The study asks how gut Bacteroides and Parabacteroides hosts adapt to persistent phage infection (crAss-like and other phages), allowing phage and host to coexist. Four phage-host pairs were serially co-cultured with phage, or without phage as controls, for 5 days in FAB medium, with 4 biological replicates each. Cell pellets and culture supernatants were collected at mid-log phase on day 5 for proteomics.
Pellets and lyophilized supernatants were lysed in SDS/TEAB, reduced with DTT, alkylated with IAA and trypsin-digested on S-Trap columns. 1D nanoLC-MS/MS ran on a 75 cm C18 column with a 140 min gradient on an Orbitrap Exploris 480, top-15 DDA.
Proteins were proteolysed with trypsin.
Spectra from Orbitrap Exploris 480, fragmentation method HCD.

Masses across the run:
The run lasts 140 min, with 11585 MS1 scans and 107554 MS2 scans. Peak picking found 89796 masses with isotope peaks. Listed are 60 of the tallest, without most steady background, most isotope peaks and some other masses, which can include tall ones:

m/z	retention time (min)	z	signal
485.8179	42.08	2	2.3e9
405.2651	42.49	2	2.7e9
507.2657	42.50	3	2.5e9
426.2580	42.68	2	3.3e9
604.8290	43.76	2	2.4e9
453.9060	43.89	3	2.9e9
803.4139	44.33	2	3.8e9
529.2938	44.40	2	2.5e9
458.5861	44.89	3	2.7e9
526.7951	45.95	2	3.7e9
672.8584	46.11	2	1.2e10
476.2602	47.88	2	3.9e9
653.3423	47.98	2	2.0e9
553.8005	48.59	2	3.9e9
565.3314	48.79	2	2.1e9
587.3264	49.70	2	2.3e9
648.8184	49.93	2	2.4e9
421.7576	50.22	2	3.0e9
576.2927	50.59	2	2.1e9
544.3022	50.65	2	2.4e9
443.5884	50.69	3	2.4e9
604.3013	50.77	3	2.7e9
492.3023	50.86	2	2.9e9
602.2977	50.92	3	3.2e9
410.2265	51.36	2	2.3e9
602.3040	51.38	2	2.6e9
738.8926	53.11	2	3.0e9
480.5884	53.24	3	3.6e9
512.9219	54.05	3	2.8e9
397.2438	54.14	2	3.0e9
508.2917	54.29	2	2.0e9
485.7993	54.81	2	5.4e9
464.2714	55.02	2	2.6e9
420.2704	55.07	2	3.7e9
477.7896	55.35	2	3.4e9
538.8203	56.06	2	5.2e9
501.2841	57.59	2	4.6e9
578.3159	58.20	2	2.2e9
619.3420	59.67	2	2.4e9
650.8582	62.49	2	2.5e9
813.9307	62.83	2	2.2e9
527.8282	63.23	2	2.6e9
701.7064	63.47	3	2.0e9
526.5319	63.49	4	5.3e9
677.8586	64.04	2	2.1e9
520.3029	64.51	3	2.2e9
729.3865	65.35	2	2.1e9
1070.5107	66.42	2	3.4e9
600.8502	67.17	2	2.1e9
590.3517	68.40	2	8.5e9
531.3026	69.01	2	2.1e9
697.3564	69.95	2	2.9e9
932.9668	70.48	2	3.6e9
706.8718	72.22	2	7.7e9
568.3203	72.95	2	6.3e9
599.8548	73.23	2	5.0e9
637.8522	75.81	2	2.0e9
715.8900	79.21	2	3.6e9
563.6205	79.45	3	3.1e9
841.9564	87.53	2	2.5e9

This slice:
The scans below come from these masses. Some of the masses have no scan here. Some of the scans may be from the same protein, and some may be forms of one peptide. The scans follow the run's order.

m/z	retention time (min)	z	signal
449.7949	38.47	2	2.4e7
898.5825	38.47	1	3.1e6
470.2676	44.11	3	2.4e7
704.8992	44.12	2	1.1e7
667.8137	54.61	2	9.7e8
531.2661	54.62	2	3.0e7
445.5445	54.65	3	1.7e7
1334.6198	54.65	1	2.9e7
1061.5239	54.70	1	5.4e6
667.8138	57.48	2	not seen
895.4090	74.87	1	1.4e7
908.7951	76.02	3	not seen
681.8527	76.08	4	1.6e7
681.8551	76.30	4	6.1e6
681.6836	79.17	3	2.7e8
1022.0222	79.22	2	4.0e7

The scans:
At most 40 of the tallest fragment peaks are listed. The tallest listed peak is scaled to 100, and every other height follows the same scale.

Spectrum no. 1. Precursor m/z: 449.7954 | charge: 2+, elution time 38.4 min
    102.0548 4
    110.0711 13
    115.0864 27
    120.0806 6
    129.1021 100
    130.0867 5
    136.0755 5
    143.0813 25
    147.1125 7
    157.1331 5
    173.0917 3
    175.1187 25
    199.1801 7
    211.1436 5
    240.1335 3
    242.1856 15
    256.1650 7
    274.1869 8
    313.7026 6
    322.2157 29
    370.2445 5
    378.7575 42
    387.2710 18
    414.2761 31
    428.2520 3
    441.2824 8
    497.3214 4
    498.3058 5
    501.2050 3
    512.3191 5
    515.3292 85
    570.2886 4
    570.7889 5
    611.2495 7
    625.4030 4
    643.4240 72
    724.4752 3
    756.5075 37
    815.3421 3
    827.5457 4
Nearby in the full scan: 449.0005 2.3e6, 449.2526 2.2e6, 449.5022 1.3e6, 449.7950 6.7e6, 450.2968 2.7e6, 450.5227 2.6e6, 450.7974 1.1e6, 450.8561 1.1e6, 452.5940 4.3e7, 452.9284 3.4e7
Potential peptides:
1) AALKQIVR: 99%
From: Small ribosomal subunit protein uS14 (rpsN, A0A139L2T4, Bacteroides intestinalis)
Peaks accounted for:
* 115.0864 = a2
* 143.0813 = b2
* 175.1187 = y1
* 242.1856 = int LK
* 256.1650 = b3
* 274.1869 = y2
* 313.7026 = y5-NH3++
* 322.2157 = y5++
* 370.2445 = y3-NH3
* 378.7575 = y6++
* 387.2710 = y3
* 414.2761 = y7++
* 441.2824 = prec-NH3++
* 497.3214 = y4-H2O
* 498.3058 = y4-NH3
* 512.3191 = b5
* 515.3292 = y4
* 625.4030 = b6
* 643.4240 = y5
* 724.4752 = b7
* 756.5075 = y6
* 827.5457 = y7

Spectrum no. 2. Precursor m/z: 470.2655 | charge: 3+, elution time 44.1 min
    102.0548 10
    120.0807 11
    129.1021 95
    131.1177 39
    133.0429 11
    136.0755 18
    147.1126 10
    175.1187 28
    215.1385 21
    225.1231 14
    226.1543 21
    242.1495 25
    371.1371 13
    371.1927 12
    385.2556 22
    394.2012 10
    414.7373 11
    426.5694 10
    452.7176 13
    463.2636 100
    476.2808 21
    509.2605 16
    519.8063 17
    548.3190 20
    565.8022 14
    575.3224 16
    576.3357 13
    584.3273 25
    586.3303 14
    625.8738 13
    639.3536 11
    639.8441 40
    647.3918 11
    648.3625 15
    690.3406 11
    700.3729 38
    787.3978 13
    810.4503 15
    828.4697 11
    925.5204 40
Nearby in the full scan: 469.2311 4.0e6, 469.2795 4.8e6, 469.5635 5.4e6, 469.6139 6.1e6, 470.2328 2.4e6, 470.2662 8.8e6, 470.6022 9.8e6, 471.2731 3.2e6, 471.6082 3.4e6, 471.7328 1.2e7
Potential peptides:
1) LQELPKNSNPIR: 99%
From: Small ribosomal subunit protein uS14 (rpsN, A0A139L2T4, Bacteroides intestinalis)
Peaks accounted for:
* 102.0548 = E immonium
* 175.1187 = y1
* 225.1231 = b2-NH3
* 226.1543 = int PK
* 242.1495 = b2
* 371.1927 = b3
* 385.2556 = y3
* 414.7373 = y7++
* 463.2636 = y8++
* 519.8063 = y9++
* 575.3224 = y10-H2O++
* 584.3273 = y10++
* 586.3303 = y5
* 639.3536 = y11-H2O++
* 639.8441 = y11-NH3++
* 648.3625 = y11++
* 700.3729 = y6
* 810.4503 = y7-H2O
* 828.4697 = y7
* 925.5204 = y8

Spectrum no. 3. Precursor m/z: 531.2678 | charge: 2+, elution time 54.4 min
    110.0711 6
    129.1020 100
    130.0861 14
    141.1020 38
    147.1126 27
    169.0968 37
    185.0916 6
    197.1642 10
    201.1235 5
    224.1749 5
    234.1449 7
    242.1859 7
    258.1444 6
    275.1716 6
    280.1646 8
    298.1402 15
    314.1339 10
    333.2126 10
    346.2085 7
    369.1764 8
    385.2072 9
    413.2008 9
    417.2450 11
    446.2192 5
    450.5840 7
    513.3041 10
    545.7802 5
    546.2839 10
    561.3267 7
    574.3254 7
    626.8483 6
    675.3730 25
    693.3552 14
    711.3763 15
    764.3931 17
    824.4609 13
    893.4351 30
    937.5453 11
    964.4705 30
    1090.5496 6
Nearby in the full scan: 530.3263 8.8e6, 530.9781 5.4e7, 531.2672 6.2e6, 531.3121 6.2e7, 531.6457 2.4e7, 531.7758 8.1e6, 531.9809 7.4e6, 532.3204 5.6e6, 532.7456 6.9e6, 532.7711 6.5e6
Potential peptides:
1) PAEAFEAAQK: 99%
From: Small ribosomal subunit protein uS14 (rpsN, A0A139L2T4, Bacteroides intestinalis)
Peaks accounted for:
* 129.1020 = y1-H2O
* 130.0861 = y1-NH3
* 141.1020 = a2
* 147.1126 = y1
* 169.0968 = b2
* 258.1444 = y2-NH3
* 275.1716 = y2
* 298.1402 = b3
* 346.2085 = y3
* 369.1764 = b4
* 417.2450 = y4
* 546.2839 = y5
* 693.3552 = y6
* 764.3931 = y7
* 893.4351 = y8
* 964.4705 = y9

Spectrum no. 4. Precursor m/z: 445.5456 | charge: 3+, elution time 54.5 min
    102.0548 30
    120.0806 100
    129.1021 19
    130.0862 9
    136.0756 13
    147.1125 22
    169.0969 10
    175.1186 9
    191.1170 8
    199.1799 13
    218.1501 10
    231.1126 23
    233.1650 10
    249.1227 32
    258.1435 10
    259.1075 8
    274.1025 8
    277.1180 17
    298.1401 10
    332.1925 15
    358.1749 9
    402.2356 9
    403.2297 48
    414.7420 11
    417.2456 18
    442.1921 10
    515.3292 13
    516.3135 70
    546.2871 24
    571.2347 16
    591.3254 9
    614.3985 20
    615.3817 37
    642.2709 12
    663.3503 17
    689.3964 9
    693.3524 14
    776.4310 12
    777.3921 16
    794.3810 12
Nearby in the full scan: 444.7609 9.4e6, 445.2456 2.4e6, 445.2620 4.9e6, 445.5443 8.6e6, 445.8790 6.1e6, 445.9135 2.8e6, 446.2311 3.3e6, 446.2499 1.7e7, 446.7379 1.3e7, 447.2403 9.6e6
Compared with scan 3, the neutral mass is about 273.09 Da heavier. The peaks in common include that scan's y1, y4, y5 and y6. Moved by the same mass: that scan's b2 to 442.1921 (b5 here), b3 to 571.2347 (b6 here), b4 to 642.2709 (b7 here).
Potential peptides:
1) TGDPAEAFEAAQK: 99%
From: Small ribosomal subunit protein uS14 (rpsN, A0A139L2T4, Bacteroides intestinalis)
Peaks accounted for:
* 102.0548 = E immonium
* 120.0806 = F immonium
* 129.1021 = y1-H2O
* 130.0862 = y1-NH3
* 147.1125 = y1
* 258.1435 = y2-NH3
* 274.1025 = b3
* 298.1401 = int PAE
* 417.2456 = y4
* 442.1921 = b5
* 546.2871 = y5
* 571.2347 = b6
* 642.2709 = b7
* 693.3524 = y6
Likely also present: EFVLANAK, 2+, precursor 446.25. Ions: y2 218.1501, b2 277.1180, y3 332.1925, y4 403.2297, y5 516.3135, y6 615.3817

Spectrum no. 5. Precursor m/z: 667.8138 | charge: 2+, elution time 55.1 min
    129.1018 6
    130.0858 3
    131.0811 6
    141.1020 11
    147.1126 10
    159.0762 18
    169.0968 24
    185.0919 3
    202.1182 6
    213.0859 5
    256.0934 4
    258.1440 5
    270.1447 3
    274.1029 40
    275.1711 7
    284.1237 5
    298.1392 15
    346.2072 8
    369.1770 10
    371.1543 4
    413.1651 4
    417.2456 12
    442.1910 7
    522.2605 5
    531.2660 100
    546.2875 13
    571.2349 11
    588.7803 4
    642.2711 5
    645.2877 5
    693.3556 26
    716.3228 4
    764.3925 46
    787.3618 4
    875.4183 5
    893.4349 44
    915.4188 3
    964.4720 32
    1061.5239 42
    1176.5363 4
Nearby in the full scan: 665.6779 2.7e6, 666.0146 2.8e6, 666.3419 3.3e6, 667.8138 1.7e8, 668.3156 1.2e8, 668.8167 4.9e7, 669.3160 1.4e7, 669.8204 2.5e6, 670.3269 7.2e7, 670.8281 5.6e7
Same neutral mass as scan 4, at another charge. The peaks in common include that scan's b3, b5, b6, b7, y1, y4, y5 and y6.
Potential peptides:
1) TGDPAEAFEAAQK: 99%
From: Small ribosomal subunit protein uS14 (rpsN, A0A139L2T4, Bacteroides intestinalis)
Peaks accounted for:
* 129.1018 = y1-H2O
* 130.0858 = y1-NH3
* 131.0811 = a2
* 141.1020 = int PA-CO
* 147.1126 = y1
* 159.0762 = b2
* 169.0968 = int PA
* 185.0919 = int DP-CO
* 213.0859 = int DP
* 256.0934 = b3-H2O
* 258.1440 = y2-NH3
* 274.1029 = b3
* 275.1711 = y2
* 284.1237 = int DPA
* 298.1392 = int PAE
* 346.2072 = y3
* 369.1770 = int PAEA
* 371.1543 = b4
* 413.1651 = int DPAE
* 417.2456 = y4
* 442.1910 = b5
* 522.2605 = y10-H2O++
* 531.2660 = y10++
* 546.2875 = y5
* 571.2349 = b6
* 588.7803 = y11++
* 642.2711 = b7
* 645.2877 = int PAEAFE
* 693.3556 = y6
* 764.3925 = y7
* 875.4183 = y8-H2O
* 893.4349 = y8
* 964.4720 = y9
* 1061.5239 = y10

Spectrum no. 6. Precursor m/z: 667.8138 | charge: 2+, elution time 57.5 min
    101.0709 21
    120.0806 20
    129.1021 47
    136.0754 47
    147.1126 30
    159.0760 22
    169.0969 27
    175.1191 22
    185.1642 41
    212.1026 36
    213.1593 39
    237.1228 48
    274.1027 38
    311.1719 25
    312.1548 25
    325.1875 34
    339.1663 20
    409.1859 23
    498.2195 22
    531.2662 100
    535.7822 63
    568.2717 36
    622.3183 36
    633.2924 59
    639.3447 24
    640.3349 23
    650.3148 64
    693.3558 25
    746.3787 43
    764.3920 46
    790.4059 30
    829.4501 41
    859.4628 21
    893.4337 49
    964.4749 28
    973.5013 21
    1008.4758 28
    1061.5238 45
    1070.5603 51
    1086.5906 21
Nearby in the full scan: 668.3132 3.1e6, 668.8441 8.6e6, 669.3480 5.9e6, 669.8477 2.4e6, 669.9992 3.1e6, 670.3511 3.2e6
Same precursor as scan 5, but 2 min later. Shared peaks include that scan's b3, y1, y6, y7, y8, y9, y10 and y10++.
Potential peptides:
1) TGDPAEAFEAAQK: 99%
From: Small ribosomal subunit protein uS14 (rpsN, A0A139L2T4, Bacteroides intestinalis)
Peaks accounted for:
* 101.0709 = Q immonium
* 120.0806 = F immonium
* 129.1021 = y1-H2O
* 147.1126 = y1
* 159.0760 = b2
* 274.1027 = b3
* 531.2662 = y10++
* 693.3558 = y6
* 746.3787 = y7-H2O
* 764.3920 = y7
* 893.4337 = y8
* 964.4749 = y9
* 1061.5238 = y10
Likely also present: TYPNLIGNESAR, 2+, precursor 667.84. Ions: y1 175.1191, y6 633.2924, y8 859.4628, y9 973.5013, y10 1070.5603

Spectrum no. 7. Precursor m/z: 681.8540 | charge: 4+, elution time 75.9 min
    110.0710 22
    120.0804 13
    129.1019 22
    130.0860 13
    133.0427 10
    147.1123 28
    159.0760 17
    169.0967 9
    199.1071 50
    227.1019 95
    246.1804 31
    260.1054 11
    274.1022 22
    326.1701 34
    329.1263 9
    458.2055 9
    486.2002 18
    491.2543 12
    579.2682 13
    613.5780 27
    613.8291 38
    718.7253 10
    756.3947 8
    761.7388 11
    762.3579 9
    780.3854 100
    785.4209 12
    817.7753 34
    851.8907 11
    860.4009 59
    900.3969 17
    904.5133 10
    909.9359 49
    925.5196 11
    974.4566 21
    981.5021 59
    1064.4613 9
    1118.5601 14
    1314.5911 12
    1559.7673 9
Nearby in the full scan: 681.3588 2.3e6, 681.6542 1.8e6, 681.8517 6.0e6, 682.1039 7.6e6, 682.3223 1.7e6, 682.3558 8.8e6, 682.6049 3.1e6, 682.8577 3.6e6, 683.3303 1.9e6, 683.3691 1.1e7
Potential peptides:
1) TGDPAEAFEAAQKLQELPKNSNPIR: 90%
From: Small ribosomal subunit protein uS14 (rpsN, A0A139L2T4, Bacteroides intestinalis)
Peaks accounted for:
* 120.0804 = F immonium
* 159.0760 = b2
* 274.1022 = b3
* 613.5780 = y22++++
* 613.8291 = y22++++ 13C
* 718.7253 = y19+++
* 761.7388 = y20+++
* 785.4209 = y21+++
* 817.7753 = y22+++
* 925.5196 = y8

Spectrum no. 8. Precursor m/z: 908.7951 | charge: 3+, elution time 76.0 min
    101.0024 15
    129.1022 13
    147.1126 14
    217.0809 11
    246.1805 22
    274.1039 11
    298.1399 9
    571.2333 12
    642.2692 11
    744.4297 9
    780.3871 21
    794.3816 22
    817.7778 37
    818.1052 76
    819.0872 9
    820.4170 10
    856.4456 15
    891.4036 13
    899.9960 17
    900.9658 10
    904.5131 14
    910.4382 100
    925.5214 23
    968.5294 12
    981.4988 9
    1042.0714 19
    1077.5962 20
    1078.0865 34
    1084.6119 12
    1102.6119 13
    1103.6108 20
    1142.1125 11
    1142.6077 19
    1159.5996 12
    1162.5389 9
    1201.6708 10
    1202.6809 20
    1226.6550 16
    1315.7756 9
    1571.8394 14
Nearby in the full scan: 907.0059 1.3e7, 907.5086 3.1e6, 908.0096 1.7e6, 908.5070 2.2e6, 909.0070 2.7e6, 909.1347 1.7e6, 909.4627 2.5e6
Same neutral mass as scan 7, in a different charge state and at about the same time. Shared peaks include that scan's b3, y8 and y22+++.
Potential peptides:
1) TGDPAEAFEAAQKLQELPKNSNPIR: 90%
From: Small ribosomal subunit protein uS14 (rpsN, A0A139L2T4, Bacteroides intestinalis)
Peaks accounted for:
* 274.1039 = b3
* 571.2333 = b6
* 642.2692 = b7
* 817.7778 = y22+++
* 818.1052 = y22+++ 13C
* 925.5214 = y8
* 968.5294 = y17++
* 1042.0714 = y18++
* 1077.5962 = y19++
* 1142.1125 = y20++
* 1142.6077 = y20++ 13C

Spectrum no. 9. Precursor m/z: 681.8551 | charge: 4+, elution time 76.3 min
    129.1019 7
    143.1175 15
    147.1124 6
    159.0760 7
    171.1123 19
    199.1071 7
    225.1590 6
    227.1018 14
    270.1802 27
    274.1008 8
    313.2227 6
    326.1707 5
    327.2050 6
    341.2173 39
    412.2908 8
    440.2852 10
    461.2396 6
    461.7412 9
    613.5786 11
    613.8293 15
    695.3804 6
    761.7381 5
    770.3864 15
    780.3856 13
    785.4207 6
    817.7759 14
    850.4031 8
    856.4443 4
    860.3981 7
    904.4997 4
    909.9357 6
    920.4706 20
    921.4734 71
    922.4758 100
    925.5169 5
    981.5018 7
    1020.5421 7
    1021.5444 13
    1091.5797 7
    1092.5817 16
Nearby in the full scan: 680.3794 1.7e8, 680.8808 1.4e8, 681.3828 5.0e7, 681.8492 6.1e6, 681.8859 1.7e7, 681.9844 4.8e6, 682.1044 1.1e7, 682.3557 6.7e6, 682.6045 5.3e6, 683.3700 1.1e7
Same precursor as scan 7 and at about the same time. Shared peaks include scan 7's b2, b3, y8, y20+++, y21+++, y22+++ and y22++++.
Potential peptides:
1) TGDPAEAFEAAQKLQELPKNSNPIR: 60%
From: Small ribosomal subunit protein uS14 (rpsN, A0A139L2T4, Bacteroides intestinalis), if the peptide is right
Peaks accounted for:
* 159.0760 = b2
* 274.1008 = b3
* 613.5786 = y22++++
* 613.8293 = y22++++ 13C
* 761.7381 = y20+++
* 770.3864 = b15-H2O++
* 785.4207 = y21+++
* 817.7759 = y22+++
* 925.5169 = y8
Likely also present: GIVAVPEVGEVYK, 2+, precursor 680.38. Ions: y1 147.1124, b2 171.1123, b3 270.1802, b4 341.2173, b5 440.2852, y8 920.4706

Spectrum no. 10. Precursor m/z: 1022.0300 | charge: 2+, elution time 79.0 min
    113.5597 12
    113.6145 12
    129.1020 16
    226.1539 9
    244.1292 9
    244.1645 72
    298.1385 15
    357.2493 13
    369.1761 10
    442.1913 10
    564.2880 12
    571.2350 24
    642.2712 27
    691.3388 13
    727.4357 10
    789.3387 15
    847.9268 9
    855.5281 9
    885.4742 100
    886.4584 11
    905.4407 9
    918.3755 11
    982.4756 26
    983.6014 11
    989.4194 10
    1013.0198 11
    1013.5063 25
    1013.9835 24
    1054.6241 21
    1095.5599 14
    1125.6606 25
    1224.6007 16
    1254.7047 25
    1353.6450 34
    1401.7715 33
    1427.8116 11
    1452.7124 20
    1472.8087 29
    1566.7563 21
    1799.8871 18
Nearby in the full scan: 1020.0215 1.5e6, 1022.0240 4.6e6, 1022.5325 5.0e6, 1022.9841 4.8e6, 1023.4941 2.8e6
Relative to scan 4, the neutral mass is about 708.43 Da heavier. Shared peaks include scan 4's b5, b6 and b7. Shifted by that mass: scan 4's y1 to 855.5281 (y7 here), y4 to 1125.6606 (y10 here), y5 to 1254.7047 (y11 here), y6 to 1401.7715 (y12 here).
Potential peptides:
1) TGDPAEAFEAAQKLQELPK: 90%
From: Small ribosomal subunit protein uS14 (rpsN, A0A139L2T4, Bacteroides intestinalis)
Peaks accounted for:
* 129.1020 = y1-H2O
* 226.1539 = y2-H2O
* 244.1645 = y2
* 298.1385 = int PAE
* 357.2493 = y3
* 369.1761 = int PAEA
* 442.1913 = b5
* 571.2350 = b6
* 642.2712 = b7
* 727.4357 = y6
* 789.3387 = b8
* 855.5281 = y7
* 885.4742 = y16++
* 918.3755 = b9
* 989.4194 = b10
* 1013.0198 = prec-H2O++
* 1013.5063 = prec-NH3++
* 1054.6241 = y9
* 1125.6606 = y10
* 1254.7047 = y11
* 1401.7715 = y12
* 1472.8087 = y13
* 1799.8871 = b17
Likely also present: YADKNVEEISTMVGFANR, 2+, precursor 1022.49. Ions: y5 564.2880, b6 691.3388, y9 982.4756, y10 1095.5599, y11 1224.6007, y12 1353.6450, y13 1452.7124, y14 1566.7563

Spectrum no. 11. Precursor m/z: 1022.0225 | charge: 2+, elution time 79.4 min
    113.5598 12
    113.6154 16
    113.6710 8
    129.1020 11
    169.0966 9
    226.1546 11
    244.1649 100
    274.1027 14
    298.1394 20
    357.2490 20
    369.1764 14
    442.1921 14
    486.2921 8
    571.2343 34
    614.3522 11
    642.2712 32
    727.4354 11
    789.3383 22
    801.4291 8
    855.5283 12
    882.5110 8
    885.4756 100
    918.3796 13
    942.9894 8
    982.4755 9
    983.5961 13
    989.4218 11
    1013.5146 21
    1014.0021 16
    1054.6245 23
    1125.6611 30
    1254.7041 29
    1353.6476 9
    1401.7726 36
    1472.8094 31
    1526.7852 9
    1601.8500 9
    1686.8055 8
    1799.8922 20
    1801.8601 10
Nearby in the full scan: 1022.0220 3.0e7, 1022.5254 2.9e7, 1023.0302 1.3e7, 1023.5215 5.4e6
The same precursor as scan 10 and at about the same time. The peaks in common include that scan's y6, y7, y9, y10, y11, y12, y13 and y16++.
Potential peptides:
1) TGDPAEAFEAAQKLQELPK: 99%
From: Small ribosomal subunit protein uS14 (rpsN, A0A139L2T4, Bacteroides intestinalis)
Peaks accounted for:
* 129.1020 = y1-H2O
* 169.0966 = int PA
* 226.1546 = y2-H2O
* 244.1649 = y2
* 274.1027 = b3
* 298.1394 = int PAE
* 357.2490 = y3
* 369.1764 = int PAEA
* 442.1921 = b5
* 486.2921 = y4
* 571.2343 = b6
* 614.3522 = y5
* 642.2712 = b7
* 727.4354 = y6
* 789.3383 = b8
* 801.4291 = y14++
* 855.5283 = y7
* 885.4756 = y16++
* 918.3796 = b9
* 942.9894 = y17++
* 983.5961 = y8
* 989.4218 = b10
* 1013.5146 = prec-NH3++
* 1054.6245 = y9
* 1125.6611 = y10
* 1254.7041 = y11
* 1401.7726 = y12
* 1472.8094 = y13
* 1601.8500 = y14
* 1686.8055 = b16
* 1799.8922 = b17

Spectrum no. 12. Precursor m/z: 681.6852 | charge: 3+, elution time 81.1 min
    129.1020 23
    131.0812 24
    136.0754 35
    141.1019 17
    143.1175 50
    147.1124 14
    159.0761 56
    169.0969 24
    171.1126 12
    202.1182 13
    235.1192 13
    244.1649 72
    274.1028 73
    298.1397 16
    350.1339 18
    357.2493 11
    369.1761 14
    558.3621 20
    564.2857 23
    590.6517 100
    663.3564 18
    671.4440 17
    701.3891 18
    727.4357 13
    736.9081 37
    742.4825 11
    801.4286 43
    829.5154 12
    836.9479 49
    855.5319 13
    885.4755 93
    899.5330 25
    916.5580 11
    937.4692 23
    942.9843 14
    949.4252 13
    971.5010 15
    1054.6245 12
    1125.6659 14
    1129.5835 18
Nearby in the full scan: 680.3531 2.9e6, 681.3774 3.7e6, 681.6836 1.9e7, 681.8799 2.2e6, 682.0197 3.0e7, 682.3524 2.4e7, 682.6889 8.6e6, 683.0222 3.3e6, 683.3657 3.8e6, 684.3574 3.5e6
The same neutral mass as scan 11, at another charge, but 2 min later. The peaks in common include that scan's y3, y6, y7, y9, y10, y14++, y16++ and y17++.
Potential peptides:
1) TGDPAEAFEAAQKLQELPK: 99%
From: Small ribosomal subunit protein uS14 (rpsN, A0A139L2T4, Bacteroides intestinalis)
Peaks accounted for:
* 129.1020 = y1-H2O
* 131.0812 = a2
* 141.1019 = int PA-CO
* 147.1124 = y1
* 159.0761 = b2
* 169.0969 = int PA
* 244.1649 = y2
* 274.1028 = b3
* 298.1397 = int PAE
* 357.2493 = y3
* 369.1761 = int PAEA
* 590.6517 = y16+++
* 701.3891 = y12++
* 727.4357 = y6
* 736.9081 = y13++
* 801.4286 = y14++
* 836.9479 = y15++
* 855.5319 = y7
* 885.4755 = y16++
* 942.9843 = y17++
* 971.5010 = y18++
* 1054.6245 = y9
* 1125.6659 = y10

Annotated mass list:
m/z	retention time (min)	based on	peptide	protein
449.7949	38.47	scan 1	AALKQIVR	rpsN
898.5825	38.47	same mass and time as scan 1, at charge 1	AALKQIVR	rpsN
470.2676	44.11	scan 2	LQELPKNSNPIR	rpsN
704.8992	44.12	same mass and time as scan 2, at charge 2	LQELPKNSNPIR	rpsN
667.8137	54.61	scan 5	TGDPAEAFEAAQK	rpsN
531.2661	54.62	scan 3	PAEAFEAAQK	rpsN
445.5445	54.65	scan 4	TGDPAEAFEAAQK	rpsN
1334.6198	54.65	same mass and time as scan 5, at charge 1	TGDPAEAFEAAQK	rpsN
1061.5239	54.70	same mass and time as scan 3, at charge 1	PAEAFEAAQK	rpsN
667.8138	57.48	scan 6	TGDPAEAFEAAQK	rpsN
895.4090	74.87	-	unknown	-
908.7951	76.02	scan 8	TGDPAEAFEAAQKLQELPKNSNPIR	rpsN
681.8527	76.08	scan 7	TGDPAEAFEAAQKLQELPKNSNPIR	rpsN
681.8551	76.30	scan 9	TGDPAEAFEAAQKLQELPKNSNPIR (uncertain)	rpsN, if the peptide is right
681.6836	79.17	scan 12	TGDPAEAFEAAQKLQELPK	rpsN
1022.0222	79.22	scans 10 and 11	TGDPAEAFEAAQKLQELPK	rpsN

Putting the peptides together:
- Scans 1, 2, 3, 4, 5, 6, 7, 8, 10, 11 and 12: 6 peptides of Small ribosomal subunit protein uS14 (rpsN, A0A139L2T4, Bacteroides intestinalis). These scans cover residues 25-57 of its 99 residues. Scan 9 may belong here too.